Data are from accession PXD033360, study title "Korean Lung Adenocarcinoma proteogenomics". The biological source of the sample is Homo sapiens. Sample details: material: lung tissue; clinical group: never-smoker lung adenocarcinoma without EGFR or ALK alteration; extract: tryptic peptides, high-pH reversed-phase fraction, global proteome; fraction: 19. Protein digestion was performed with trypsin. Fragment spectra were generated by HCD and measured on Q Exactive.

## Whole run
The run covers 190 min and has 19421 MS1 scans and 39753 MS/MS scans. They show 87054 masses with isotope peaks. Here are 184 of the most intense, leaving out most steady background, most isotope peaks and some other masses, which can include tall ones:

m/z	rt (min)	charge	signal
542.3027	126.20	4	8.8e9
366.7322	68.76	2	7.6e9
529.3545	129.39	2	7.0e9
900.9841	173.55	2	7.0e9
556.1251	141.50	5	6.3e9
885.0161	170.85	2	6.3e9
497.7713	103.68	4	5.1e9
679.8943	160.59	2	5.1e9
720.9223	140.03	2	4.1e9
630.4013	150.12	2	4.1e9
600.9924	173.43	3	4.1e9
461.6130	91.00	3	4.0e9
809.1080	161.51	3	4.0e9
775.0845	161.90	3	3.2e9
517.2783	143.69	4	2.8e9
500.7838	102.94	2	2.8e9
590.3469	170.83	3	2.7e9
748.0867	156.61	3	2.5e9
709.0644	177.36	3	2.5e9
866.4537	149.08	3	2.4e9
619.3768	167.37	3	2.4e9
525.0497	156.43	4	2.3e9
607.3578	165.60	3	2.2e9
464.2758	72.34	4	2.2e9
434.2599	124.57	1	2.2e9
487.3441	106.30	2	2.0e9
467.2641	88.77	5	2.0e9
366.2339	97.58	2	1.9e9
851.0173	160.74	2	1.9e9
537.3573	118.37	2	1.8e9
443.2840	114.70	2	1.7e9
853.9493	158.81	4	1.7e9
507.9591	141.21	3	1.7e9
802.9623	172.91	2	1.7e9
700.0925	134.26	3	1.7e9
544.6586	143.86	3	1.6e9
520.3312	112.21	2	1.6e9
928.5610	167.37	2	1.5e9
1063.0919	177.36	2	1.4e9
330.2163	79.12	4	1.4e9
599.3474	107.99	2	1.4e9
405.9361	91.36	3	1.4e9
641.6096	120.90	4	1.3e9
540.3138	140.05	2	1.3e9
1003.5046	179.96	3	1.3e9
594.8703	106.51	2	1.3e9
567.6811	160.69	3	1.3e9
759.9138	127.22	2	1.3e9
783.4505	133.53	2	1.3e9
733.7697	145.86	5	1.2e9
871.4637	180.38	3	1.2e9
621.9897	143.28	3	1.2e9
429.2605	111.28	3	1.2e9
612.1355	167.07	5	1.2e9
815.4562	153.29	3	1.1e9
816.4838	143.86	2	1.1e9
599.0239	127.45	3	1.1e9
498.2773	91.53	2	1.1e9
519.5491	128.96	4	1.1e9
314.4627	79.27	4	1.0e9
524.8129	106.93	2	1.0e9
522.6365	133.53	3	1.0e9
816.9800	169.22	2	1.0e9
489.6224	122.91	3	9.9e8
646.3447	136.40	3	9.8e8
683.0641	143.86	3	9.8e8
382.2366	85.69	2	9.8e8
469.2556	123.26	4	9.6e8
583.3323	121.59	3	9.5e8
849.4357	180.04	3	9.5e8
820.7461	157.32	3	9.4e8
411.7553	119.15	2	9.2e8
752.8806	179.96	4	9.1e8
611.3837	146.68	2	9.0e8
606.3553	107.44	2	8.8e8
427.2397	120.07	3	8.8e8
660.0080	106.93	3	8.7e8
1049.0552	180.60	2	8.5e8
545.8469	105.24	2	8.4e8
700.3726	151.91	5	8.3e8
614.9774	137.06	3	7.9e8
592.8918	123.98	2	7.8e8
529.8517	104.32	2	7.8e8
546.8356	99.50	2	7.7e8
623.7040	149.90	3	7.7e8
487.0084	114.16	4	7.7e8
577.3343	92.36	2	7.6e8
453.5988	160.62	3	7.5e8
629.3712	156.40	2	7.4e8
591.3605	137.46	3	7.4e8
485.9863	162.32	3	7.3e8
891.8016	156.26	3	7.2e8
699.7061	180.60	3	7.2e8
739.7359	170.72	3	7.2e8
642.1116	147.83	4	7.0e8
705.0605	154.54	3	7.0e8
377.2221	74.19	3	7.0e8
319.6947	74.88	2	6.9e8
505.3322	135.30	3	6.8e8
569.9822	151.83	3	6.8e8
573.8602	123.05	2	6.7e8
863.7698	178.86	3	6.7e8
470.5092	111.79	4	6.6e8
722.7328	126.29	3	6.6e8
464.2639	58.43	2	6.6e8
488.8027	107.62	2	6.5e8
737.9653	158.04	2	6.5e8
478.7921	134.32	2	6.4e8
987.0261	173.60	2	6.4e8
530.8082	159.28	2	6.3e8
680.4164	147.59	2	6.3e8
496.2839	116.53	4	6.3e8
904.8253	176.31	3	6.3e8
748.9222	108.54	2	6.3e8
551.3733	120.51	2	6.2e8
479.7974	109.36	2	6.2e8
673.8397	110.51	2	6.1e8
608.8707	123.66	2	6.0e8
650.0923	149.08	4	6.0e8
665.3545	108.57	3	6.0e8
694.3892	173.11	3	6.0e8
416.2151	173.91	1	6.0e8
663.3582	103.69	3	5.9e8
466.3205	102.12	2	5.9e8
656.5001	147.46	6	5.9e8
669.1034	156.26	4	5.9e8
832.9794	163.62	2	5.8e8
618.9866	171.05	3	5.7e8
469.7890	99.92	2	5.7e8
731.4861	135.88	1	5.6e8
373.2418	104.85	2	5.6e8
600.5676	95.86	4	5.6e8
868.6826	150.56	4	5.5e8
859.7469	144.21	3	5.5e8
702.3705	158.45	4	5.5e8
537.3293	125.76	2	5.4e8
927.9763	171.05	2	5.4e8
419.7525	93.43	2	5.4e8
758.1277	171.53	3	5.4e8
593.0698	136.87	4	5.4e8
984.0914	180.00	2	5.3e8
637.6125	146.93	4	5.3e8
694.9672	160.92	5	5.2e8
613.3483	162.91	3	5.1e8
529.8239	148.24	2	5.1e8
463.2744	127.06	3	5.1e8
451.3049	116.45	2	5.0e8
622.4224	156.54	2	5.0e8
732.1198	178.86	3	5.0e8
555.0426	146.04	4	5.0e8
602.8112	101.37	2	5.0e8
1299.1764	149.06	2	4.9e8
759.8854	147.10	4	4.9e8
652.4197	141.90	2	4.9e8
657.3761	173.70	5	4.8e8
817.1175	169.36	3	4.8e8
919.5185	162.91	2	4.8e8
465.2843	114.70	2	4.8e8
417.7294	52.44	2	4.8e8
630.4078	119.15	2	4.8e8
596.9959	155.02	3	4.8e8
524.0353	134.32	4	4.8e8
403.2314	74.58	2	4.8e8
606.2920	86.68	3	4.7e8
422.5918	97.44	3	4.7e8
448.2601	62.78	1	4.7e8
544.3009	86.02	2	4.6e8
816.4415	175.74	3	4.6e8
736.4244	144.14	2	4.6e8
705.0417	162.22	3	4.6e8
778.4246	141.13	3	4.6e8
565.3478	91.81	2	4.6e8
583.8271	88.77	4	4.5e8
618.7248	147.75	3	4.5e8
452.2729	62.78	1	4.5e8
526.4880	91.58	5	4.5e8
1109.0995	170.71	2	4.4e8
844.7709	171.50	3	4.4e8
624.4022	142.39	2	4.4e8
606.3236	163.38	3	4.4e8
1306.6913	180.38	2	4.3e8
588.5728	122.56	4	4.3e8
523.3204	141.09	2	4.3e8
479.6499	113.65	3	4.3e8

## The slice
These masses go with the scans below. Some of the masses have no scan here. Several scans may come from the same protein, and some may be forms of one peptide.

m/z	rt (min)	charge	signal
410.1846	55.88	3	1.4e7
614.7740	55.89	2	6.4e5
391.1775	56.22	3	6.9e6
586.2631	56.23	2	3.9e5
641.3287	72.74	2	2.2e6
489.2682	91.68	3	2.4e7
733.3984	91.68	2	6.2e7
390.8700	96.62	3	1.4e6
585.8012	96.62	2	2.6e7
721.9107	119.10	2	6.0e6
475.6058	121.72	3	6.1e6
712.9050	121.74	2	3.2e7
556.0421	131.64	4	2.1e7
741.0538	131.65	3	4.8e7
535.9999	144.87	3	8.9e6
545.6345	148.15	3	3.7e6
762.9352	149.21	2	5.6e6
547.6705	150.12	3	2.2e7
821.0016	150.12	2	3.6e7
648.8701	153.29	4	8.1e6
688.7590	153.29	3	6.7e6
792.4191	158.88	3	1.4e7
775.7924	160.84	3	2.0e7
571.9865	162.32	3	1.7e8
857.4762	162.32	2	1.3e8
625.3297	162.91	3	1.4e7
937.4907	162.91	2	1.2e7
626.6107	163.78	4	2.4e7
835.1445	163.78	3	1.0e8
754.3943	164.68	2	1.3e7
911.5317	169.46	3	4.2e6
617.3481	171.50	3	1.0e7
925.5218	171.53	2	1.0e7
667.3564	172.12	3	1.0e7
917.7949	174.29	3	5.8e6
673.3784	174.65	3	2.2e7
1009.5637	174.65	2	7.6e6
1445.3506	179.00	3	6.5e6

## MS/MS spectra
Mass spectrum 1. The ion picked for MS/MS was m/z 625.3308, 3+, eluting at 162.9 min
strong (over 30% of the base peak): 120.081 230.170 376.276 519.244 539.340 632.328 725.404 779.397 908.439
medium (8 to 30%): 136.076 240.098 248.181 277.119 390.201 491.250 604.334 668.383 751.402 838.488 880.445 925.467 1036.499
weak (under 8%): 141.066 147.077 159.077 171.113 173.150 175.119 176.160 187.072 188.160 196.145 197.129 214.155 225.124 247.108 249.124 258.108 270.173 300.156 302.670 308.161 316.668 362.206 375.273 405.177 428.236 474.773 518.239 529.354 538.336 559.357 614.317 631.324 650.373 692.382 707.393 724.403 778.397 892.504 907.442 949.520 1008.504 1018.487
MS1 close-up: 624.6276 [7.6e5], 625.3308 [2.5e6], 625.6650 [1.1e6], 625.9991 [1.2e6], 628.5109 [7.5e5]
Labelled peaks: 376.276 [y1 +K[TMT6plex]]; 539.340 [y2 +Y]; 270.173 [y2^2+]; 668.383 [y3 +E]; 725.404 [y4 +G]; 838.488 [y5 +L]; 390.201 [b1 +[TMT6plex]-C[Carbamidomethyl]]; 519.244 [b2 +E]; 632.328 [b3 +L]; 779.397 [b4 +F]; 908.439 [b5 +E]; 1036.499 [b6 +Q]; 650.373 [y3-18]; 707.393 [y4-18]; 949.520 [y6-17]; 474.773 [y6-18^2+]; 614.317 [b3-18]; 1018.487 [b6-18]; 362.206 [a1]; 491.250 [a2]; 604.334 [a3]; 751.402 [a4]; 880.445 [a5]; 1008.504 [a6]; 159.077 [int. GE-28]; 171.113 [int. LG]; 187.072 [int. GE]; 240.098 [int. EQ-18]; 249.124 [int. FE-28]; 258.108 [int. EQ]; 277.119 [int. FE]; 300.156 [int. LGE]; 405.177 [int. FEQ]; 120.081 [imm F]; 136.076 [imm Y]; 230.170 [tag ion]
Matches:
1. [TMT6plex]-C[Carbamidomethyl]ELFEQLGEYK[TMT6plex] - 99%
Protein: Albumin (ALB, P02768)

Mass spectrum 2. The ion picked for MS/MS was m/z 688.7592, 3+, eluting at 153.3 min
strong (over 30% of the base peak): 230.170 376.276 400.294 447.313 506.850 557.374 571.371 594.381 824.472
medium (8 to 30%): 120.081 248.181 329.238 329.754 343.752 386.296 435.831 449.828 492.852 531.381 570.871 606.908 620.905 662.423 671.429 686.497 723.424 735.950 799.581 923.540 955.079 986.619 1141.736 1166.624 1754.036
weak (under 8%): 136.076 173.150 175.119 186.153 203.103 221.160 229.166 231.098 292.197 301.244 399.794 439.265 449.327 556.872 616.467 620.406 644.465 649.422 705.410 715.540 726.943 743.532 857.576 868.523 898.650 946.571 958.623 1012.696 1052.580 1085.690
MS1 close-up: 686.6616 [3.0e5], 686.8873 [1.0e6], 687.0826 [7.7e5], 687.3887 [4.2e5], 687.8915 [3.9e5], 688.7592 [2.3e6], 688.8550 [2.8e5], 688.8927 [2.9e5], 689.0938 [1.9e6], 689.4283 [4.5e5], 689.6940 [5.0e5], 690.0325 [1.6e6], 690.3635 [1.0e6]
Labelled peaks: 376.276 [y1 +K[TMT6plex]]; 447.313 [y2 +A]; 594.381 [y3 +F]; 723.424 [y4 +E]; 824.472 [y5 +T]; 923.540 [y6 +V]; 1052.580 [y7 +E]; 1166.624 [y8 +N]; 868.523 [y11^2+ +K[TMT6plex]LV]; 329.238 [b1 +[TMT6plex]-V]; 686.497 [b2 +K[TMT6plex]]; 343.752 [b2^2+]; 799.581 [b3 +L]; 400.294 [b3^2+]; 898.650 [b4 +V]; 449.828 [b4^2+]; 1012.696 [b5 +N]; 506.850 [b5^2+]; 1141.736 [b6 +E]; 571.371 [b6^2+]; 620.905 [b7^2+ +V]; 671.429 [b8^2+ +T]; 735.950 [b9^2+ +E]; 705.410 [y4-18]; 662.423 [b8-18^2+]; 726.943 [b9-18^2+]; 301.244 [a1]; 203.103 [int. TE-28]; 231.098 [int. TE]; 120.081 [imm F]; 230.170 [tag ion]
Matches:
1. [TMT6plex]-VK[TMT6plex]LVNEVTEFAK[TMT6plex] - 99%
Protein: Albumin (ALB, P02768)

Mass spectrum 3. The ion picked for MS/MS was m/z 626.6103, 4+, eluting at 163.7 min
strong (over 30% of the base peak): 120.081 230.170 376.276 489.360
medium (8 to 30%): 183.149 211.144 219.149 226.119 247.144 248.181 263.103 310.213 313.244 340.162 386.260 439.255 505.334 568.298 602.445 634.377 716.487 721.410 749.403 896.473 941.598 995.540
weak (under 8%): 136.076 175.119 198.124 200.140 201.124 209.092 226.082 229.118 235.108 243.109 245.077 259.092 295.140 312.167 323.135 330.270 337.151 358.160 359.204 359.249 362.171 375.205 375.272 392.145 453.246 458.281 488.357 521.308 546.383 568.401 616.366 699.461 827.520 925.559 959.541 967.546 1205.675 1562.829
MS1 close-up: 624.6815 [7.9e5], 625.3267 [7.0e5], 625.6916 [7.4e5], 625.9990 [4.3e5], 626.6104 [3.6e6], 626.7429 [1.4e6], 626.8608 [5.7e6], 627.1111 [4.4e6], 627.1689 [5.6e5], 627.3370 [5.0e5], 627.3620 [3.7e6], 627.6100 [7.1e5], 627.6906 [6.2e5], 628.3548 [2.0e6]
Labelled peaks: 376.276 [y1 +K[TMT6plex]]; 489.360 [y2 +I]; 602.445 [y3 +L]; 716.487 [y4 +N]; 941.598 [y6 +PQ]; 247.144 [b2 +VF]; 362.171 [b3 +D]; 995.540 [b6 +EFK[TMT6plex]]; 1205.675 [b8 +PL]; 1562.829 [b11 +VEE]; 359.249 [y1-17]; 699.461 [y4-17]; 827.520 [y5-17]; 219.149 [a2]; 967.546 [a6]; 183.149 [int. PL-28]; 198.124 [int. PQ-28]; 201.124 [int. VE-28]; 211.144 [int. PL]; 226.119 [int. PQ]; 229.118 [int. VE]; 235.108 [int. FD-28]; 243.109 [int. QN]; 245.077 [int. DE]; 259.092 [int. EE]; 263.103 [int. FD]; 310.213 [int. PLV]; 340.162 [int. PQN]; 358.160 [int. VEE]; 392.145 [int. FDE]; 439.255 [int. PLVE]; 453.246 [int. PQNL]; 505.334 [int. FK[TMT6plex]]; 568.298 [int. PLVEE]; 568.401 [int. K[TMT6plex]PL]; 616.366 [int. EFK[TMT6plex]-18]; 634.377 [int. EFK[TMT6plex]]; 749.403 [int. DEFK[TMT6plex]]; 120.081 [imm F]; 230.170 [tag ion]
Matches:
1. VFDEFK[TMT6plex]PLVEEPQNLIK[TMT6plex] - 99%
Protein: Albumin (ALB, P02768)

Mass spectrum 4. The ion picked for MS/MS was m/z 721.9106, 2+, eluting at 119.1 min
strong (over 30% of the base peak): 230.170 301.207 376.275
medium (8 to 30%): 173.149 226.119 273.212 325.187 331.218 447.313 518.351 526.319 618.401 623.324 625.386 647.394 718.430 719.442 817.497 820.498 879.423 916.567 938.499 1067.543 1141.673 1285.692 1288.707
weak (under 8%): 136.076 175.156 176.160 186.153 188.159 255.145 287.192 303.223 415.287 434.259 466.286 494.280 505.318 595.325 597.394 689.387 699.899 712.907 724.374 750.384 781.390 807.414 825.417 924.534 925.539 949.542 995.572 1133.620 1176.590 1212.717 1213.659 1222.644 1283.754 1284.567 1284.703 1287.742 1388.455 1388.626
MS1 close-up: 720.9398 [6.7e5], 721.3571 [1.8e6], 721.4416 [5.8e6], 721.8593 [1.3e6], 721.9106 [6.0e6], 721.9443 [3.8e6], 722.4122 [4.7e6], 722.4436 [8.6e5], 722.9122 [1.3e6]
Labelled peaks: 376.275 [y1 +K[TMT6plex]]; 505.318 [y2 +E]; 618.401 [y3 +L]; 719.442 [y4 +T]; 820.498 [y5 +T]; 949.542 [y6 +E]; 331.218 [b1 +[TMT6plex]-T]; 494.280 [b2 +Y]; 623.324 [b3 +E]; 724.374 [b4 +T]; 825.417 [b5 +T]; 938.499 [b6 +L]; 1067.543 [b7 +E]; 807.414 [b5-18]; 303.223 [a1]; 466.286 [a2]; 595.325 [a3]; 712.907 [p-18^2+]; 136.076 [imm Y]; 230.170 [tag ion]
Matches:
1. [TMT6plex]-TYETTLEK[TMT6plex] - 99%
Protein: Albumin (ALB, P02768)
Likely co-fragmented peptide: [TMT6plex]-APQVVAEAAK[TMT6plex]/2 at m/z 721.44, with 447.313 [y2]; 518.351 [y3]; 526.319 [b3]; 625.386 [b4]; 647.394 [y4]; 718.430 [y5]; 817.497 [y6]; 916.567 [y7]; 924.534 [b7]; 995.572 [b8]; 1141.673 [y9]

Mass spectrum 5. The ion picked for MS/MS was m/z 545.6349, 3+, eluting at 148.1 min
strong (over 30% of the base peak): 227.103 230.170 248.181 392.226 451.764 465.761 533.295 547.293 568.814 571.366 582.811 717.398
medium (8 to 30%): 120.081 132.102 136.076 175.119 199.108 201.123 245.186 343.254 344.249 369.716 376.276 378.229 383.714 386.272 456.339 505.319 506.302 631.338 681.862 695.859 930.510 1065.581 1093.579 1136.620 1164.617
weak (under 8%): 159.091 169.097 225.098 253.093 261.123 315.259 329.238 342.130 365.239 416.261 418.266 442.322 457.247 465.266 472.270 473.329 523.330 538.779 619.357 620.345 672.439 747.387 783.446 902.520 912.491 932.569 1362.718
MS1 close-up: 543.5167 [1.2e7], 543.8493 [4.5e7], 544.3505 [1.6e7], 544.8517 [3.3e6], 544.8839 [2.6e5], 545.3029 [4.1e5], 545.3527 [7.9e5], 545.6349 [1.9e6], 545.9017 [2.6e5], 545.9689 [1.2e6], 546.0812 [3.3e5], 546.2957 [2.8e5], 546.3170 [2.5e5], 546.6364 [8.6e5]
Labelled peaks: 132.102 [y1 +L]; 245.186 [y2 +L]; 386.272 [b1 +[TMT6plex]-R]; 523.330 [b2 +H]; 783.446 [b4 +PY]; 392.226 [b4^2+]; 930.510 [b5 +F]; 465.761 [b5^2+]; 1093.579 [b6 +Y]; 547.293 [b6^2+]; 1164.617 [b7 +A]; 582.811 [b7^2+]; 631.338 [b8^2+ +P]; 695.859 [b9^2+ +E]; 505.319 [b2-18]; 506.302 [b2-17]; 383.714 [b4-17^2+]; 457.247 [b5-17^2+]; 538.779 [b6-17^2+]; 902.520 [a5]; 1065.581 [a6]; 1136.620 [a7]; 169.097 [int. AP]; 199.108 [int. PE-28]; 227.103 [int. PE]; 261.123 [int. PY]; 120.081 [imm F]; 136.076 [imm Y]; 230.170 [tag ion]
Matches:
1. [TMT6plex]-RHPYFYAPELL - 99%
Protein: Albumin (ALB, P02768)

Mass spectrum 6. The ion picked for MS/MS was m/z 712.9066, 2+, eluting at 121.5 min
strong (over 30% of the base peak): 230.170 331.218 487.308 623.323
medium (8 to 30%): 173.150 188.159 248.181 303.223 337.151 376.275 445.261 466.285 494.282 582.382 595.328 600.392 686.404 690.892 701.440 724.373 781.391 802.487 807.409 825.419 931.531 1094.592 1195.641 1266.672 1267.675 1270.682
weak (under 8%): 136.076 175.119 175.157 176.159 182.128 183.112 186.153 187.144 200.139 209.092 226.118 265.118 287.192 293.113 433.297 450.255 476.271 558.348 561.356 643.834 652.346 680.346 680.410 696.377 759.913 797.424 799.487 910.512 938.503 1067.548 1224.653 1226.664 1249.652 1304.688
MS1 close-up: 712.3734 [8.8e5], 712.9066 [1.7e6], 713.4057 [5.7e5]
Against scan 4, the neutral mass is about 18.01 Da lighter. Recurring here: that scan's b1, b2, b3, b4, b5, b6 and y1. Moved by the same mass: that scan's y2 to 487.308, y3 to 600.392, y4 to 701.440, y5 to 802.487, y6 to 931.531.
Labelled peaks: 376.275 [y1 +K[TMT6plex]]; 487.308 [y2 +E[Dehydrated]]; 600.392 [y3 +L]; 701.440 [y4 +T]; 802.487 [y5 +T]; 931.531 [y6 +E]; 1094.592 [y7 +Y]; 331.218 [b1 +[TMT6plex]-T]; 494.282 [b2 +Y]; 623.323 [b3 +E]; 724.373 [b4 +T]; 825.419 [b5 +T]; 938.503 [b6 +L]; 582.382 [y3-18]; 476.271 [b2-18]; 807.409 [b5-18]; 303.223 [a1]; 466.285 [a2]; 595.328 [a3]; 696.377 [a4]; 797.424 [a5]; 910.512 [a6]; 265.118 [int. YE-28]; 293.113 [int. YE]; 136.076 [imm Y]; 230.170 [tag ion]
Matches:
1. [TMT6plex]-TYETTLE[Dehydrated]K[TMT6plex] - 90%
Protein: Albumin (ALB, P02768)

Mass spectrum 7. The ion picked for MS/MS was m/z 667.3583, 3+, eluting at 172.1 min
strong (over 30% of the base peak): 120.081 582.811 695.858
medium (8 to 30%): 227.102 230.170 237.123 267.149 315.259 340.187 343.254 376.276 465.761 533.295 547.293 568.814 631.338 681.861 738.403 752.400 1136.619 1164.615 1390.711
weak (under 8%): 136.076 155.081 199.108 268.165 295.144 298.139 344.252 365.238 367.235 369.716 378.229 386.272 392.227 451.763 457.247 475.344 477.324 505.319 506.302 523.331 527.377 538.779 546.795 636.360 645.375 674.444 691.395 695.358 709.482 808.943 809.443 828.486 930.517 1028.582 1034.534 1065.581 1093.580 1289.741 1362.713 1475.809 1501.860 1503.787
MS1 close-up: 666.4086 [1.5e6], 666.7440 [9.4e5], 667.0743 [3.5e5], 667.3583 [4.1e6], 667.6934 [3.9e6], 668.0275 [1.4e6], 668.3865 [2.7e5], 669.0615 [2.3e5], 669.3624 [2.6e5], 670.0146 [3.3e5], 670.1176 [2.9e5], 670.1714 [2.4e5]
Relative to scan 5, this peptide measures about 365.17 Da heavier. The peaks in common include that scan's b5, b5^2+, b6, b6^2+, b7, b7^2+, b8^2+ and b9^2+.
Labelled peaks: 237.123 [y2 +FA]; 386.272 [b1 +[TMT6plex]-R]; 523.331 [b2 +H]; 392.227 [b4^2+ +PY]; 930.517 [b5 +F]; 465.761 [b5^2+]; 1093.580 [b6 +Y]; 547.293 [b6^2+]; 1164.615 [b7 +A]; 582.811 [b7^2+]; 631.338 [b8^2+ +P]; 1390.711 [b9 +E]; 695.858 [b9^2+]; 1503.787 [b10 +L]; 752.400 [b10^2+]; 808.943 [b11^2+ +L]; 505.319 [b2-18]; 506.302 [b2-17]; 457.247 [b5-17^2+]; 538.779 [b6-17^2+]; 1065.581 [a6]; 1136.619 [a7]; 1362.713 [a9]; 1475.809 [a10]; 199.108 [int. PE-28]; 227.102 [int. PE]; 267.149 [int. FF-28]; 295.144 [int. FF]; 298.139 [int. APE]; 340.187 [int. PEL]; 120.081 [imm F]; 136.076 [imm Y]; 230.170 [tag ion]; 809.443 [b11^2+ isotope]
Matches:
1. [TMT6plex]-RHPYFYAPELLFFA - 99%
Protein: Albumin (ALB, P02768)

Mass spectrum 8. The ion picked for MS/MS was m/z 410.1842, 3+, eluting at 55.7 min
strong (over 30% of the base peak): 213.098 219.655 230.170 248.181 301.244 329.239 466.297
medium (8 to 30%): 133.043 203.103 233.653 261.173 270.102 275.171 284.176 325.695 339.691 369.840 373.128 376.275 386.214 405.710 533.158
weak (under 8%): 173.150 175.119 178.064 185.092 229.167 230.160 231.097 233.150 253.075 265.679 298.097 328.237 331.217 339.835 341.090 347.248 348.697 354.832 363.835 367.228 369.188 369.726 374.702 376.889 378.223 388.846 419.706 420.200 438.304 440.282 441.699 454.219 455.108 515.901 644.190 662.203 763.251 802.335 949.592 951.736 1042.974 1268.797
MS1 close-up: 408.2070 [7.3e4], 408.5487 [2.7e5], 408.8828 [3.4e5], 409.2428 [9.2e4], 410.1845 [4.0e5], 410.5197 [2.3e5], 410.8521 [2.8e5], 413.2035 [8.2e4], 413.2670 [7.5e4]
Labelled peaks: 213.098 [y2 +HG]; 373.128 [y3 +C[Carbamidomethyl]]; 533.158 [y4 +C[Carbamidomethyl]]; 662.203 [y5 +E]; 763.251 [y6 +T]; 329.239 [b1 +[TMT6plex]-V]; 466.297 [b2 +H]; 233.653 [b2^2+]; 284.176 [b3^2+ +T]; 348.697 [b4^2+ +E]; 644.190 [y5-18]; 275.171 [b3-18^2+]; 339.691 [b4-18^2+]; 419.706 [b5-18^2+]; 301.244 [a1]; 438.304 [a2]; 203.103 [int. TE-28]; 231.097 [int. TE]; 270.102 [int. C[Carbamidomethyl]H-28]; 298.097 [int. C[Carbamidomethyl]H]; 133.043 [imm C(cam)]; 230.170 [tag ion]
Matches:
1. [TMT6plex]-VHTEC[Carbamidomethyl]C[Carbamidomethyl]HG - 99%
Protein: Albumin (ALB, P02768)

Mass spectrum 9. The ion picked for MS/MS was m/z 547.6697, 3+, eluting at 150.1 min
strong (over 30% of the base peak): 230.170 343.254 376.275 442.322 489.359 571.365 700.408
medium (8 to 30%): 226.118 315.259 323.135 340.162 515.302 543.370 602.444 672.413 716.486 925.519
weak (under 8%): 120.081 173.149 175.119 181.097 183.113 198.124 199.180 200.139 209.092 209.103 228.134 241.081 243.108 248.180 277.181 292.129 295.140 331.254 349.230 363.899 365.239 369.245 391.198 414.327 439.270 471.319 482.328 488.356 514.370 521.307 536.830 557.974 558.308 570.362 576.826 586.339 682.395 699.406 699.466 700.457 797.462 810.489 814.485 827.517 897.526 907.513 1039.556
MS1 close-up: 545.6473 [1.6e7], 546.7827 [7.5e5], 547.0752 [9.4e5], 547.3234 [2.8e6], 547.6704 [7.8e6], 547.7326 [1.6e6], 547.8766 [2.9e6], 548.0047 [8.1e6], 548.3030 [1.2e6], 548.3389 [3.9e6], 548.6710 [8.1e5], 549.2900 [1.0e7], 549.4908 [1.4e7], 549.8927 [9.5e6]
Compared with scan 3, this peptide measures about 862.42 Da lighter. Recurring here: scan 3's y1, y2, y3 and y4. Moved by the same mass: scan 3's b8 to 343.254 (b1 here), b11 to 700.408 (b4 here).
Labelled peaks: 376.275 [y1 +K[TMT6plex]]; 489.359 [y2 +I]; 602.444 [y3 +L]; 716.486 [y4 +N]; 343.254 [b1 +[TMT6plex]-L]; 442.322 [b2 +V]; 571.365 [b3 +E]; 700.408 [b4 +E]; 797.462 [b5 +P]; 925.519 [b6 +Q]; 1039.556 [b7 +N]; 699.466 [y4-17]; 827.517 [y5-17]; 682.395 [b4-18]; 907.513 [b6-18]; 315.259 [a1]; 414.327 [a2]; 543.370 [a3]; 672.413 [a4]; 897.526 [a6]; 198.124 [int. PQ-28]; 200.139 [int. NL-28]; 226.118 [int. PQ]; 228.134 [int. NL]; 243.108 [int. QN]; 340.162 [int. PQN]; 230.170 [tag ion]
Matches:
1. [TMT6plex]-LVEEPQNLIK[TMT6plex] - 99%
Protein: Albumin (ALB, P02768)

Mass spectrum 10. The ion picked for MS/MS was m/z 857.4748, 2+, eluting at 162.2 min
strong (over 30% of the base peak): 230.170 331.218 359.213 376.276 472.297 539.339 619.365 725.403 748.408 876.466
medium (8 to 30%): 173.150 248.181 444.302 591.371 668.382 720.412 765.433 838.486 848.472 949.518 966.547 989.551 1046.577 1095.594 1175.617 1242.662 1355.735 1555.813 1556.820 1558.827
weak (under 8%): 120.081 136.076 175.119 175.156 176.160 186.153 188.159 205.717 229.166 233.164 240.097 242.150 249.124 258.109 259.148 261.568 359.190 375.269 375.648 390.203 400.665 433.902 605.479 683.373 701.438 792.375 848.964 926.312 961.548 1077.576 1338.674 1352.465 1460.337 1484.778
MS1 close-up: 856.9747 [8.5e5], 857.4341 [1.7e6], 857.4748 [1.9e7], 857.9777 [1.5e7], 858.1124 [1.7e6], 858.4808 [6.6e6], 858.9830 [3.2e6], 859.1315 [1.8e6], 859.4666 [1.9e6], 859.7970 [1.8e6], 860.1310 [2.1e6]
Relative to scan 1, the neutral mass is about 160.04 Da lighter. Recurring here: that scan's y1, y2, y3, y4 and y5. Shifted by that mass: scan 1's b2 to 359.213 (b1 here), b3 to 472.297 (b2 here), b4 to 619.365 (b3 here), b5 to 748.408 (b4 here), b6 to 876.466 (b5 here).
Labelled peaks: 376.276 [y1 +K[TMT6plex]]; 539.339 [y2 +Y]; 668.382 [y3 +E]; 725.403 [y4 +G]; 838.486 [y5 +L]; 966.547 [y6 +Q]; 1095.594 [y7 +E]; 1242.662 [y8 +F]; 1355.735 [y9 +L]; 359.213 [b1 +[TMT6plex]-E]; 472.297 [b2 +L]; 619.365 [b3 +F]; 748.408 [b4 +E]; 876.466 [b5 +Q]; 989.551 [b6 +L]; 1046.577 [b7 +G]; 1175.617 [b8 +E]; 1338.674 [b9 +Y]; 949.518 [y6-17]; 1077.576 [y7-18]; 331.218 [a1]; 444.302 [a2]; 591.371 [a3]; 720.412 [a4]; 848.472 [p-18^2+]; 848.964 [p-17^2+]; 240.097 [int. EQ-18]; 242.150 [int. QL]; 258.109 [int. EQ]; 390.203 [int. LFE]; 120.081 [imm F]; 136.076 [imm Y]; 230.170 [tag ion]
Matches:
1. [TMT6plex]-ELFEQLGEYK[TMT6plex] - 99%
Protein: Albumin (ALB, P02768)

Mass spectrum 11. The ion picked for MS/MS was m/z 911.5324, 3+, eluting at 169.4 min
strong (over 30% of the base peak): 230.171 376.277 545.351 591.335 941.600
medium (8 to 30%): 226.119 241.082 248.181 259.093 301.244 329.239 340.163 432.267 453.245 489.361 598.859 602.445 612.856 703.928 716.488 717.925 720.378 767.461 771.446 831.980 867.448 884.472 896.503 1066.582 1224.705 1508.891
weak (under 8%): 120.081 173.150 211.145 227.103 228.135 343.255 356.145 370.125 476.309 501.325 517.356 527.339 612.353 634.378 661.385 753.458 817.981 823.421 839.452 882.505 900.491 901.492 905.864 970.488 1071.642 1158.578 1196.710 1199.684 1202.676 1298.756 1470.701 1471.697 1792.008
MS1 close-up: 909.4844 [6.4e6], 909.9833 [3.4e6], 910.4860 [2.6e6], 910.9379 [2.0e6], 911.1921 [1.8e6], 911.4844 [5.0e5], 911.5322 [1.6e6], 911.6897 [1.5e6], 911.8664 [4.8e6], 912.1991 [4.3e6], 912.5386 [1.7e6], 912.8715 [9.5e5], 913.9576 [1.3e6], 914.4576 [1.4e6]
Against scan 3, the neutral mass is about 229.16 Da heavier. Shared peaks include that scan's y1, y2, y3, y4 and y6. Moved by the same mass: that scan's b2 to 476.309, b3 to 591.335, b6 to 1224.705, b11 to 1792.008.
Labelled peaks: 376.277 [y1 +K[TMT6plex]]; 489.361 [y2 +I]; 602.445 [y3 +L]; 716.488 [y4 +N]; 941.600 [y6 +PQ]; 1199.684 [y8 +EE]; 1298.756 [y9 +V]; 1508.891 [y11 +PL]; 1071.642 [y14^2+ +EFK[TMT6plex]]; 1202.676 [y16^2+ +FD]; 329.239 [b1 +[TMT6plex]-V]; 476.309 [b2 +F]; 591.335 [b3 +D]; 720.378 [b4 +E]; 867.448 [b5 +F]; 1224.705 [b6 +K[TMT6plex]]; 612.856 [b6^2+]; 661.385 [b7^2+ +P]; 717.925 [b8^2+ +L]; 767.461 [b9^2+ +V]; 831.980 [b10^2+ +E]; 1792.008 [b11 +E]; 896.503 [b11^2+]; 301.244 [a1]; 839.452 [a5]; 1196.710 [a6]; 905.864 [p-17^3+]; 211.145 [int. PL]; 226.119 [int. PQ]; 227.103 [int. EP]; 228.135 [int. NL]; 241.082 [int. EE-18]; 259.093 [int. EE]; 340.163 [int. PQN]; 356.145 [int. EEP]; 453.245 [int. PQNL]; 634.378 [int. EFK[TMT6plex]]; 120.081 [imm F]; 230.171 [tag ion]
Matches:
1. [TMT6plex]-VFDEFK[TMT6plex]PLVEEPQNLIK[TMT6plex] - 99%
Protein: Albumin (ALB, P02768)

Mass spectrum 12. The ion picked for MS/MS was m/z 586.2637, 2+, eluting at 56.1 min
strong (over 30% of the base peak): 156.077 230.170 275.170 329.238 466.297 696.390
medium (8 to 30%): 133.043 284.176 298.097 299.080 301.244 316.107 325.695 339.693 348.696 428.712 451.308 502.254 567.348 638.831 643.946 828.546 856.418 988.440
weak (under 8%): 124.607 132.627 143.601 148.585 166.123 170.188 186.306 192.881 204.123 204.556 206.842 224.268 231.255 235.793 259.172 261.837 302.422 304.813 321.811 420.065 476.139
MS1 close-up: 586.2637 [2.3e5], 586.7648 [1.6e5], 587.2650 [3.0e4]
Compared with scan 8, the neutral mass is about 57.02 Da lighter. Recurring here: scan 8's b1, b2 and b4^2+. Shifted by that mass: that scan's y2 to 156.077 (y1 here), y3 to 316.107 (y2 here), y4 to 476.139 (y3 here).
Labelled peaks: 156.077 [y1 +H]; 316.107 [y2 +C[Carbamidomethyl]]; 476.139 [y3 +C[Carbamidomethyl]]; 329.238 [b1 +[TMT6plex]-V]; 466.297 [b2 +H]; 567.348 [b3 +T]; 696.390 [b4 +E]; 348.696 [b4^2+]; 856.418 [b5 +C[Carbamidomethyl]]; 428.712 [b5^2+]; 298.097 [y2-18]; 339.693 [b4-18^2+]; 301.244 [a1]; 133.043 [imm C(cam)]; 230.170 [tag ion]
Matches:
1. [TMT6plex]-VHTEC[Carbamidomethyl]C[Carbamidomethyl]H - 99%
Protein: Albumin (ALB, P02768)

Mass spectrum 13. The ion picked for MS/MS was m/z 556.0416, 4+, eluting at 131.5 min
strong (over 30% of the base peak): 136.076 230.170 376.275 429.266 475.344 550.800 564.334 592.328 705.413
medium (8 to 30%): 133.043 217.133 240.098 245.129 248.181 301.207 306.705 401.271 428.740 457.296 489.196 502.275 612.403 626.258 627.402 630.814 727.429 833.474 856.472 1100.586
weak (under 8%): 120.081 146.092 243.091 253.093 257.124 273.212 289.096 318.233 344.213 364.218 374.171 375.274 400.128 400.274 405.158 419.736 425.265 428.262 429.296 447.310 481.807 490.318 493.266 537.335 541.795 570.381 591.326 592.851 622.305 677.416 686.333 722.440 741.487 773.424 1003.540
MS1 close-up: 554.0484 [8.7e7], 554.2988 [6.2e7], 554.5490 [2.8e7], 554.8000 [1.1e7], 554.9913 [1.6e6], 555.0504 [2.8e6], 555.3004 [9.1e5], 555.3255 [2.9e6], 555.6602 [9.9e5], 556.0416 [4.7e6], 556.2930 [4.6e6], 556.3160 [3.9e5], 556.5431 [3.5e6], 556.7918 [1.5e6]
Labelled peaks: 376.275 [y1 +K[TMT6plex]]; 475.344 [y2 +V]; 612.403 [y3 +H]; 306.705 [y3^2+]; 727.429 [y4 +D]; 364.218 [y4^2+]; 856.472 [y5 +E]; 428.740 [y5^2+]; 1003.540 [y6 +F]; 502.275 [y6^2+]; 1100.586 [y7 +P]; 550.800 [y7^2+]; 630.814 [y8^2+ +C[Carbamidomethyl]]; 301.207 [b1 +[TMT6plex]-A]; 429.266 [b2 +Q]; 592.328 [b3 +Y]; 705.413 [b4 +L]; 833.474 [b5 +Q]; 419.736 [y5-18^2+]; 493.266 [y6-18^2+]; 541.795 [y7-18^2+]; 622.305 [y8-17^2+]; 686.333 [y9-17^2+]; 273.212 [a1]; 401.271 [a2]; 564.334 [a3]; 677.416 [a4]; 217.133 [int. PF-28]; 245.129 [int. PF]; 253.093 [int. DH]; 257.124 [int. QQ]; 289.096 [int. QC[Carbamidomethyl]]; 374.171 [int. PFE]; 405.158 [int. C[Carbamidomethyl]PF]; 489.196 [int. PFED]; 626.258 [int. PFEDH]; 120.081 [imm F]; 133.043 [imm C(cam)]; 136.076 [imm Y]; 230.170 [tag ion]
Matches:
1. [TMT6plex]-AQYLQQC[Carbamidomethyl]PFEDHVK[TMT6plex] - 99%
Protein: Albumin (ALB, P02768)

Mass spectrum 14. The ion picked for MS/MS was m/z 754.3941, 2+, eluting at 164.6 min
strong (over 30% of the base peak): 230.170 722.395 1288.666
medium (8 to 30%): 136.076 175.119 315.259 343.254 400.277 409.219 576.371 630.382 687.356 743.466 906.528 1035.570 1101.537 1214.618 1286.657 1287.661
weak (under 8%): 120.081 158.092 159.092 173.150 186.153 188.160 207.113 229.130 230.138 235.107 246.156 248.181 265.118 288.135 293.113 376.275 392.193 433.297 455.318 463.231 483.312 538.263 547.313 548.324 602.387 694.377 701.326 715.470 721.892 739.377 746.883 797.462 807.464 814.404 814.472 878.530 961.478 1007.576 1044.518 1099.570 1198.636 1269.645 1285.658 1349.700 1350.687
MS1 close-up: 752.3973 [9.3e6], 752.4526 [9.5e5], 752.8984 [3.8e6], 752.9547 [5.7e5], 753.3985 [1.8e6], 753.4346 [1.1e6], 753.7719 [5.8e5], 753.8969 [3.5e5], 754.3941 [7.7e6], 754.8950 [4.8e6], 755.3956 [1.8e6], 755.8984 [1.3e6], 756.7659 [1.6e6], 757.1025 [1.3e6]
Labelled peaks: 175.119 [y1 +R]; 246.156 [y2 +A]; 409.219 [y3 +Y]; 538.263 [y4 +E]; 701.326 [y5 +Y]; 814.404 [y6 +L]; 961.478 [y7 +F]; 343.254 [b1 +[TMT6plex]-L]; 400.277 [b2 +G]; 547.313 [b3 +M[Oxidation]]; 694.377 [b4 +F]; 807.464 [b5 +L]; 1099.570 [b7 +YE]; 158.092 [y1-17]; 229.130 [y2-17]; 392.193 [y3-17]; 1044.518 [y8-64]; 1101.537 [y9-64]; 483.312 [b3-64]; 630.382 [b4-64]; 743.466 [b5-64]; 906.528 [b6-64]; 1035.570 [b7-64]; 1198.636 [b8-64]; 315.259 [a1]; 722.395 [p-64^2+]; 120.081 [imm F]; 136.076 [imm Y]; 230.170 [tag ion]
Matches:
1. [TMT6plex]-LGM[Oxidation]FLYEYAR - 99%
Protein: Albumin (ALB, P02768)

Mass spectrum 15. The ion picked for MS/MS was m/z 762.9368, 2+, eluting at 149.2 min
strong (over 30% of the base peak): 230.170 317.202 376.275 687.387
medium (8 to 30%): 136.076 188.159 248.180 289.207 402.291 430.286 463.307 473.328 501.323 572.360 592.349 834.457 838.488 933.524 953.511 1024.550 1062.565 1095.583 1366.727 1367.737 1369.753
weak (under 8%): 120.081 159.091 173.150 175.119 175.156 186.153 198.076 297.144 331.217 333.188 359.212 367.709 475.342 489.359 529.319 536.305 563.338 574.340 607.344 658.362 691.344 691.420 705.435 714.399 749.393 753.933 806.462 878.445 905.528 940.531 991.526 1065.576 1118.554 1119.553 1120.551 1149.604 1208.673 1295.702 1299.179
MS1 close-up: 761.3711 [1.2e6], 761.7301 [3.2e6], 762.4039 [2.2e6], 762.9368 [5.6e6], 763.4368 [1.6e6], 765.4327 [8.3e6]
Labelled peaks: 376.275 [y1 +K[TMT6plex]]; 463.307 [y2 +S]; 592.349 [y3 +E]; 691.420 [y4 +V]; 838.488 [y5 +F]; 953.511 [y6 +D]; 1024.550 [y7 +A]; 1095.583 [y8 +A]; 1208.673 [y9 +L]; 317.202 [b1 +[TMT6plex]-S]; 430.286 [b2 +L]; 501.323 [b3 +A]; 572.360 [b4 +A]; 687.387 [b5 +D]; 834.457 [b6 +F]; 933.524 [b7 +V]; 1062.565 [b8 +E]; 1149.604 [b9 +S]; 574.340 [y3-18]; 289.207 [a1]; 402.291 [a2]; 473.328 [a3]; 806.462 [a6]; 905.528 [a7]; 753.933 [p-18^2+]; 120.081 [imm F]; 230.170 [tag ion]
Matches:
1. [TMT6plex]-SLAADFVESK[TMT6plex] - 99%
Protein: Albumin (ALB, P02768)

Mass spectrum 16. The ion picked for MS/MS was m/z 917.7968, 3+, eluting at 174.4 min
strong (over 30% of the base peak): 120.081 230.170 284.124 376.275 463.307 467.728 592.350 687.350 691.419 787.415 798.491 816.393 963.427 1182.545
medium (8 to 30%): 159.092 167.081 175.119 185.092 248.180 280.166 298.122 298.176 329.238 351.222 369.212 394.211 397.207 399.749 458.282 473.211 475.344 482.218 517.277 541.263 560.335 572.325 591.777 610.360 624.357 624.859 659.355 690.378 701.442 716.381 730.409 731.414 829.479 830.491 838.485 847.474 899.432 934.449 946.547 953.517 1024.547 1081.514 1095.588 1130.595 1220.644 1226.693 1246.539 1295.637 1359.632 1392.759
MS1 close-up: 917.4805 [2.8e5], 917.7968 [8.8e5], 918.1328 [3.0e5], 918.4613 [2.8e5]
Compared with scan 15, this peptide measures about 1226.51 Da heavier. The peaks in common include scan 15's y1, y2, y3, y4, y5, y6, y7 and y8.
Labelled peaks: 376.275 [y1 +K[TMT6plex]]; 463.307 [y2 +S]; 592.350 [y3 +E]; 691.419 [y4 +V]; 838.485 [y5 +F]; 953.517 [y6 +D]; 1024.547 [y7 +A]; 1095.588 [y8 +A]; 1392.759 [y11 +PSL]; 329.238 [b1 +[TMT6plex]-V]; 458.282 [b2 +E]; 572.325 [b3 +N]; 687.350 [b4 +D]; 816.393 [b5 +E]; 963.427 [b6 +M[Oxidation]]; 1246.539 [b9 +PAD]; 1359.632 [b10 +L]; 899.432 [b6-64]; 1182.545 [b9-64]; 1295.637 [b10-64]; 659.355 [a4]; 280.166 [int. LPS-18]; 284.124 [int. PAD]; 298.176 [int. LPS]; 369.212 [int. PSLA]; 397.207 [int. PADL]; 120.081 [imm F]; 230.170 [tag ion]
Matches:
1. [TMT6plex]-VENDEM[Oxidation]PADLPSLAADFVESK[TMT6plex] - 99%
Protein: Albumin (ALB, P02768)

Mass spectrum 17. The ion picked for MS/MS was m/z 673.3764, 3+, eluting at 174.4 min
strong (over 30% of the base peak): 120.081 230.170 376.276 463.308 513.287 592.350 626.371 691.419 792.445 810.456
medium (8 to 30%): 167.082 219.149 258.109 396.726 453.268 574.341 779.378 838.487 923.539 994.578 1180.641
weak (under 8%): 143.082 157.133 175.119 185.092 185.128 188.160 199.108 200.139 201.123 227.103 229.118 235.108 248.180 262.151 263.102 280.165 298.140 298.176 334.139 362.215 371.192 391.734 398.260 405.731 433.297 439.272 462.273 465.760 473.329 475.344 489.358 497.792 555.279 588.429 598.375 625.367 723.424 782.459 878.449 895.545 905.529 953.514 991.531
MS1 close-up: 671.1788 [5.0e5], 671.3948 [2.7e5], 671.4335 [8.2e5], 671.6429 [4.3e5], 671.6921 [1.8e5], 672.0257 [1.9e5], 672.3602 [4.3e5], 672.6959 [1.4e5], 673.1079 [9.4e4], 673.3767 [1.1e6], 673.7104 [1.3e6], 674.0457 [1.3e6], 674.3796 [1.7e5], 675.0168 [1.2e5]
Against scan 15, this peptide measures about 493.25 Da heavier. Shared peaks include scan 15's y1, y2, y3, y4, y5 and y6. Shifted by that mass: scan 15's b1 to 810.456 (b6 here), b2 to 923.539 (b7 here), b3 to 994.578 (b8 here), b5 to 1180.641 (b10 here).
Labelled peaks: 376.276 [y1 +K[TMT6plex]]; 463.308 [y2 +S]; 592.350 [y3 +E]; 691.419 [y4 +V]; 838.487 [y5 +F]; 953.514 [y6 +D]; 398.260 [b2 +[TMT6plex]-PA]; 513.287 [b3 +D]; 626.371 [b4 +L]; 723.424 [b5 +P]; 810.456 [b6 +S]; 923.539 [b7 +L]; 994.578 [b8 +A]; 1180.641 [b10 +AD]; 574.341 [y3-18]; 792.445 [b6-18]; 905.529 [b7-18]; 598.375 [a4]; 782.459 [a6]; 895.545 [a7]; 143.082 [int. AA]; 157.133 [int. LA-28]; 167.082 [int. PS-18]; 185.092 [int. PS]; 185.128 [int. LA]; 201.123 [int. SL]; 229.118 [int. DL]; 235.108 [int. DF-28]; 258.109 [int. AAD]; 263.102 [int. DF]; 280.165 [int. LPS-18]; 298.176 [int. LPS]; 334.139 [int. ADF]; 371.192 [int. LAAD]; 555.279 [int. PSLAAD]; 120.081 [imm F]; 230.170 [tag ion]
Matches:
1. [TMT6plex]-PADLPSLAADFVESK[TMT6plex] - 99%
Protein: Albumin (ALB, P02768)

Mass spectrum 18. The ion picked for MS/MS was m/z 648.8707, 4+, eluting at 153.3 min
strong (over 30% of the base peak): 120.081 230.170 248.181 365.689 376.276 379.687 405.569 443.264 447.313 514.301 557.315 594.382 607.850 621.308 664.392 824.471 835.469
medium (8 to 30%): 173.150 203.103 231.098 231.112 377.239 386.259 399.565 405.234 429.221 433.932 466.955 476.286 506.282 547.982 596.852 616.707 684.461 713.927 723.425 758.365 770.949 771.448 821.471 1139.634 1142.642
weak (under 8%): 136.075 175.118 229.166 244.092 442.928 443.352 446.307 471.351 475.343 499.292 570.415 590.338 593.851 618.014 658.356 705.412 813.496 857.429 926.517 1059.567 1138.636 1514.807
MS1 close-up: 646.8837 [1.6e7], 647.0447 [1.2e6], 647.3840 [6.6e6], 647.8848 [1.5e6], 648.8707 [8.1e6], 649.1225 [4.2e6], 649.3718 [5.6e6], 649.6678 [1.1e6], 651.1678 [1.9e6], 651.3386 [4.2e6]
Relative to scan 2, this peptide measures about 528.20 Da heavier. The two peak together, so the shorter may have broken off the longer in the ion source. Shared peaks include that scan's y1, y2, y3, y4 and y5. Moved by the same mass, divided by the ion's charge: that scan's b1 to 857.429 (b5 here), b2^2+ to 607.850 (b6^2+ here), b3^2+ to 664.392 (b7^2+ here), b4^2+ to 713.927 (b8^2+ here), b5^2+ to 770.949 (b9^2+ here).
Labelled peaks: 376.276 [y1 +K[TMT6plex]]; 447.313 [y2 +A]; 594.382 [y3 +F]; 723.425 [y4 +E]; 824.471 [y5 +T]; 377.239 [b1 +[TMT6plex]-F]; 506.282 [b2 +E]; 621.308 [b3 +D]; 758.365 [b4 +H]; 379.687 [b4^2+]; 857.429 [b5 +V]; 429.221 [b5^2+]; 607.850 [b6^2+ +K[TMT6plex]]; 405.569 [b6^3+]; 664.392 [b7^2+ +L]; 443.264 [b7^3+]; 713.927 [b8^2+ +V]; 476.286 [b8^3+]; 770.949 [b9^2+ +N]; 514.301 [b9^3+]; 835.469 [b10^2+ +E]; 557.315 [b10^3+]; 590.338 [b11^3+ +V]; 705.412 [y4-18]; 926.517 [b12-18^2+]; 203.103 [int. TE-28]; 231.098 [int. TE]; 244.092 [int. NE]; 443.352 [int. K[TMT6plex]L-28]; 471.351 [int. K[TMT6plex]L]; 570.415 [int. VK[TMT6plex]L]; 684.461 [int. K[TMT6plex]LVN]; 120.081 [imm F]; 230.170 [tag ion]; 771.448 [b9^2+ isotope]
Matches:
1. [TMT6plex]-FEDHVK[TMT6plex]LVNEVTEFAK[TMT6plex] - 99%
Protein: Albumin (ALB, P02768)

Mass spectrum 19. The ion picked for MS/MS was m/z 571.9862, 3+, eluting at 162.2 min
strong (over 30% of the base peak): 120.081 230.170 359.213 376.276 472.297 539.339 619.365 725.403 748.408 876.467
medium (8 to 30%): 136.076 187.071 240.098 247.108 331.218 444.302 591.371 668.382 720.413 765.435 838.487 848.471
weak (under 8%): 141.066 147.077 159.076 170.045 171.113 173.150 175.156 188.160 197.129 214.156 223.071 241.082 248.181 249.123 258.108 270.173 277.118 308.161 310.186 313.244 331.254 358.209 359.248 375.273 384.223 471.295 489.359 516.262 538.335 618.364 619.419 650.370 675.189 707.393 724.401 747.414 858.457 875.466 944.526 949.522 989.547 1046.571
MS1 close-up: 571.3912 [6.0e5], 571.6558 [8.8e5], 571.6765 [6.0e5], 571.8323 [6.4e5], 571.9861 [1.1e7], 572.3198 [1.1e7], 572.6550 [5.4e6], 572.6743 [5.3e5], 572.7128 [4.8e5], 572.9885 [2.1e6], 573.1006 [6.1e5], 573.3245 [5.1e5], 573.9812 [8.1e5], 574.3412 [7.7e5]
The same neutral mass as scan 10, at another charge and at about the same time. Shared peaks include that scan's b5, b6, b7, y1, y2, y3, y4 and y5.
Labelled peaks: 376.276 [y1 +K[TMT6plex]]; 539.339 [y2 +Y]; 270.173 [y2^2+]; 668.382 [y3 +E]; 725.403 [y4 +G]; 838.487 [y5 +L]; 359.213 [b1 +[TMT6plex]-E]; 472.297 [b2 +L]; 619.365 [b3 +F]; 748.408 [b4 +E]; 876.467 [b5 +Q]; 989.547 [b6 +L]; 1046.571 [b7 +G]; 359.248 [y1-17]; 650.370 [y3-18]; 707.393 [y4-18]; 949.522 [y6-17]; 858.457 [b5-18]; 331.218 [a1]; 444.302 [a2]; 591.371 [a3]; 720.413 [a4]; 848.471 [a5]; 159.076 [int. GE-28]; 171.113 [int. LG]; 187.071 [int. GE]; 240.098 [int. EQ-18]; 249.123 [int. FE-28]; 258.108 [int. EQ]; 277.118 [int. FE]; 120.081 [imm F]; 136.076 [imm Y]; 230.170 [tag ion]
Matches:
1. [TMT6plex]-ELFEQLGEYK[TMT6plex] - 99%
Protein: Albumin (ALB, P02768)

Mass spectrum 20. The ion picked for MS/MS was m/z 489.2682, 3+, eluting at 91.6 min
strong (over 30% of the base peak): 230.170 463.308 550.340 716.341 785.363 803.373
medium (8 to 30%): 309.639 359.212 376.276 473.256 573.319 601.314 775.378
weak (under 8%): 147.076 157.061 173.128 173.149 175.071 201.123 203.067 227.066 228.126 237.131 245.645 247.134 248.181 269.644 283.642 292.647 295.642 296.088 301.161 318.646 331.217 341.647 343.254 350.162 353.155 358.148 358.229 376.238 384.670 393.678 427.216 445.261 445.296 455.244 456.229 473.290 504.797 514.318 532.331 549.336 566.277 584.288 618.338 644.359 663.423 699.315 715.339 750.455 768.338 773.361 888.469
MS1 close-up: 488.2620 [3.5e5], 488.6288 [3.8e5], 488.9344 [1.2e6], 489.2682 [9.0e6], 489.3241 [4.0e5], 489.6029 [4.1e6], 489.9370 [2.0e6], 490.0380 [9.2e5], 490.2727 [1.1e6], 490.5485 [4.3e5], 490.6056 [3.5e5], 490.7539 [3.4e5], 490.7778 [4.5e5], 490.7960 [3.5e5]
Labelled peaks: 376.276 [y1 +K[TMT6plex]]; 463.308 [y2 +S]; 550.340 [y3 +S]; 663.423 [y4 +I]; 750.455 [y5 +S]; 359.212 [b1 +[TMT6plex]-E]; 473.256 [b2 +N]; 601.314 [b3 +Q]; 716.341 [b4 +D]; 803.373 [b5 +S]; 445.296 [y2-18]; 532.331 [y3-18]; 455.244 [b2-18]; 456.229 [b2-17]; 584.288 [b3-17]; 699.315 [b4-17]; 785.363 [b5-18]; 331.217 [a1]; 445.261 [a2]; 573.319 [a3]; 775.378 [a5]; 147.076 [int. SS-28]; 157.061 [int. SS-18]; 173.128 [int. SI-28]; 175.071 [int. SS]; 201.123 [int. SI]; 203.067 [int. DS]; 230.170 [tag ion]
Matches:
1. [TMT6plex]-ENQDSISSK[TMT6plex] - 99%
Protein: Albumin (ALB, P02768)

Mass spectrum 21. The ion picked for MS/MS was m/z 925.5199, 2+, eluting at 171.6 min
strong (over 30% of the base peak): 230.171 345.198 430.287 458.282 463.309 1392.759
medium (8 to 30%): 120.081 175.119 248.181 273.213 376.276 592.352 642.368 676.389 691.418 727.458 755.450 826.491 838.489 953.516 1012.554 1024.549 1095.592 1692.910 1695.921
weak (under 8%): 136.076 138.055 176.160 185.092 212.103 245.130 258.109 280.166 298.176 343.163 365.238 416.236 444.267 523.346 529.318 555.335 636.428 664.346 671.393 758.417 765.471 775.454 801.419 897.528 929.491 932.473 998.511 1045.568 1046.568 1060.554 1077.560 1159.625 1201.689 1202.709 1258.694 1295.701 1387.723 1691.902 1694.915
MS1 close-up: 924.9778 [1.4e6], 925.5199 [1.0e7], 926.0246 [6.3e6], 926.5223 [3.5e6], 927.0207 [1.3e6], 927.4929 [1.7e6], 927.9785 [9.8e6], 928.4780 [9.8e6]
Compared with scan 17, this peptide measures about 168.08 Da lighter. The peaks in common include that scan's y1, y2, y3, y4, y5 and y6. Shifted by that mass: that scan's b3 to 345.198 (b1 here), b4 to 458.282 (b2 here), b5 to 555.335 (b3 here), b6 to 642.368 (b4 here), b7 to 755.450 (b5 here).
Labelled peaks: 376.276 [y1 +K[TMT6plex]]; 463.309 [y2 +S]; 592.352 [y3 +E]; 691.418 [y4 +V]; 838.489 [y5 +F]; 953.516 [y6 +D]; 1024.549 [y7 +A]; 1095.592 [y8 +A]; 1295.701 [y10 +SL]; 1392.759 [y11 +P]; 345.198 [b1 +[TMT6plex]-D]; 458.282 [b2 +L]; 555.335 [b3 +P]; 642.368 [b4 +S]; 755.450 [b5 +L]; 826.491 [b6 +A]; 897.528 [b7 +A]; 1012.554 [b8 +D]; 1159.625 [b9 +F]; 1258.694 [b10 +V]; 1387.723 [b11 +E]; 430.287 [a2]; 727.458 [a5]; 185.092 [int. PS]; 258.109 [int. AAD]; 280.166 [int. LPS-18]; 298.176 [int. LPS]; 120.081 [imm F]; 230.171 [tag ion]
Matches:
1. [TMT6plex]-DLPSLAADFVESK[TMT6plex] - 99%
Protein: Albumin (ALB, P02768)

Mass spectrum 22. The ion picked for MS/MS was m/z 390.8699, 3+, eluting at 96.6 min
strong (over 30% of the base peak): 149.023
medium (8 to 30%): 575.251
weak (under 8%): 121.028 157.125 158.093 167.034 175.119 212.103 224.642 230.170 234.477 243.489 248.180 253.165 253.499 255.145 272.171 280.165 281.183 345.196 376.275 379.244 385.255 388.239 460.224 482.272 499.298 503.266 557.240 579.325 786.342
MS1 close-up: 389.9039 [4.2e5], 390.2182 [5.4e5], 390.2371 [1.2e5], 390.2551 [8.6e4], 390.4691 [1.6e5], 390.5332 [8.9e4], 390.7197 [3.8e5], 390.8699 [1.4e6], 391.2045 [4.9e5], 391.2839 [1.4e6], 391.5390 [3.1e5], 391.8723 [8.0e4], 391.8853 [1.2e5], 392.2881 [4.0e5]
Labelled peaks: 175.119 [y1 +R]; 272.171 [y2 +P]; 385.255 [y3 +L]; 499.298 [y4 +N]; 345.196 [b1 +[TMT6plex]-D]; 460.224 [b2 +D]; 575.251 [b3 +N[Deamidated]]; 786.342 [b5 +PN]; 158.093 [y1-17]; 255.145 [y2-17]; 482.272 [y4-17]; 579.325 [y5-17]; 557.240 [b3-18]; 230.170 [tag ion]
Matches:
1. [TMT6plex]-DDN[Deamidated]PNLPR - 99%
Protein: Albumin (ALB, P02768)

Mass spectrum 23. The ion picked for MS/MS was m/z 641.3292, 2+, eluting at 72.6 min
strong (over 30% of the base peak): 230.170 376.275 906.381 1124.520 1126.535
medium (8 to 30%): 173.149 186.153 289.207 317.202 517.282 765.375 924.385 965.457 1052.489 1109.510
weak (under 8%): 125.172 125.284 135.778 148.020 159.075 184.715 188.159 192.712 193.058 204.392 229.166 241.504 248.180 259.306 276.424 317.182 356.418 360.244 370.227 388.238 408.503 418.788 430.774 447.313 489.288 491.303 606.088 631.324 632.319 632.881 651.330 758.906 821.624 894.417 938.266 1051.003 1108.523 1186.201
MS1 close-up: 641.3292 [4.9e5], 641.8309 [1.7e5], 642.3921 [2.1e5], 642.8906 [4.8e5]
Labelled peaks: 376.275 [y1 +K[TMT6plex]]; 491.303 [y2 +D]; 651.330 [y3 +C[Carbamidomethyl]]; 765.375 [y4 +N]; 894.417 [y5 +E]; 965.457 [y6 +A]; 317.202 [b1 +[TMT6plex]-S]; 388.238 [b2 +A]; 517.282 [b3 +E]; 631.324 [b4 +N]; 906.381 [b6 +C[Carbamidomethyl]D]; 370.227 [b2-18]; 289.207 [a1]; 360.244 [a2]; 489.288 [a3]; 632.319 [p-18^2+]; 230.170 [tag ion]
Matches:
1. [TMT6plex]-SAENC[Carbamidomethyl]DK[TMT6plex] - 99%
Protein: Albumin (ALB, P02768)

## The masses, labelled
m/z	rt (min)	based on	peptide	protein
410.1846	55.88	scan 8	[TMT6plex]-VHTEC[Carbamidomethyl]C[Carbamidomethyl]HG	ALB
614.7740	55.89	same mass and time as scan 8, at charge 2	[TMT6plex]-VHTEC[Carbamidomethyl]C[Carbamidomethyl]HG	ALB
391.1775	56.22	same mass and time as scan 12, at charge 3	[TMT6plex]-VHTEC[Carbamidomethyl]C[Carbamidomethyl]H	ALB
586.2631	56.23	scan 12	[TMT6plex]-VHTEC[Carbamidomethyl]C[Carbamidomethyl]H	ALB
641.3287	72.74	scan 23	[TMT6plex]-SAENC[Carbamidomethyl]DK[TMT6plex]	ALB
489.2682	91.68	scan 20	[TMT6plex]-ENQDSISSK[TMT6plex]	ALB
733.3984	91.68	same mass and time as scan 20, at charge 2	[TMT6plex]-ENQDSISSK[TMT6plex]	ALB
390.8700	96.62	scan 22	[TMT6plex]-DDN[Deamidated]PNLPR	ALB
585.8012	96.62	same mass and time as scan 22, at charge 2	[TMT6plex]-DDN[Deamidated]PNLPR	ALB
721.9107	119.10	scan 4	[TMT6plex]-TYETTLEK[TMT6plex]	ALB
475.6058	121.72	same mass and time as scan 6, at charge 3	[TMT6plex]-TYETTLE[Dehydrated]K[TMT6plex]	ALB
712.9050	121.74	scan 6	[TMT6plex]-TYETTLE[Dehydrated]K[TMT6plex]	ALB
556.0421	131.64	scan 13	[TMT6plex]-AQYLQQC[Carbamidomethyl]PFEDHVK[TMT6plex]	ALB
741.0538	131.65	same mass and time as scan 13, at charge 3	[TMT6plex]-AQYLQQC[Carbamidomethyl]PFEDHVK[TMT6plex]	ALB
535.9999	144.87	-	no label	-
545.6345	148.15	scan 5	[TMT6plex]-RHPYFYAPELL	ALB
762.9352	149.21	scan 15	[TMT6plex]-SLAADFVESK[TMT6plex]	ALB
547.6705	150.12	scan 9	[TMT6plex]-LVEEPQNLIK[TMT6plex]	ALB
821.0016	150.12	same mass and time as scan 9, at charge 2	[TMT6plex]-LVEEPQNLIK[TMT6plex]	ALB
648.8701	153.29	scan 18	[TMT6plex]-FEDHVK[TMT6plex]LVNEVTEFAK[TMT6plex]	ALB
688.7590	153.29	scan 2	[TMT6plex]-VK[TMT6plex]LVNEVTEFAK[TMT6plex]	ALB
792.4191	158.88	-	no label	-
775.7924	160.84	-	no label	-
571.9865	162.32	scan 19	[TMT6plex]-ELFEQLGEYK[TMT6plex]	ALB
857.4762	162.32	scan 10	[TMT6plex]-ELFEQLGEYK[TMT6plex]	ALB
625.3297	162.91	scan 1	[TMT6plex]-C[Carbamidomethyl]ELFEQLGEYK[TMT6plex]	ALB
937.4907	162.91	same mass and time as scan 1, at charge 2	[TMT6plex]-C[Carbamidomethyl]ELFEQLGEYK[TMT6plex]	ALB
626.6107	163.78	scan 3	VFDEFK[TMT6plex]PLVEEPQNLIK[TMT6plex]	ALB
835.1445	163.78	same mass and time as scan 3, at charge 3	VFDEFK[TMT6plex]PLVEEPQNLIK[TMT6plex]	ALB
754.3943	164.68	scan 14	[TMT6plex]-LGM[Oxidation]FLYEYAR	ALB
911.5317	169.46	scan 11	[TMT6plex]-VFDEFK[TMT6plex]PLVEEPQNLIK[TMT6plex]	ALB
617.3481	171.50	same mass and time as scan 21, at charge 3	[TMT6plex]-DLPSLAADFVESK[TMT6plex]	ALB
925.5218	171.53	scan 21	[TMT6plex]-DLPSLAADFVESK[TMT6plex]	ALB
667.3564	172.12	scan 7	[TMT6plex]-RHPYFYAPELLFFA	ALB
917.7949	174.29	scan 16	[TMT6plex]-VENDEM[Oxidation]PADLPSLAADFVESK[TMT6plex]	ALB
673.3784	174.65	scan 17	[TMT6plex]-PADLPSLAADFVESK[TMT6plex]	ALB
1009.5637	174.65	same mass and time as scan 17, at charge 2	[TMT6plex]-PADLPSLAADFVESK[TMT6plex]	ALB
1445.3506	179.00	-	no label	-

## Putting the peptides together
- Scans 1, 2, 3, 4, 5, 6, 7, 8, 9, 10, 11, 12, 13, 14, 15, 16, 17, 18, 19, 20, 21, 22 and 23: 20 peptides of Albumin (ALB, P02768). These scans cover residues 52-75, 82-88, 131-138, 169-182, 265-272, 290-298, 317-337, 351-360, 376-383, 397-413 and 416-426 of its 609 residues.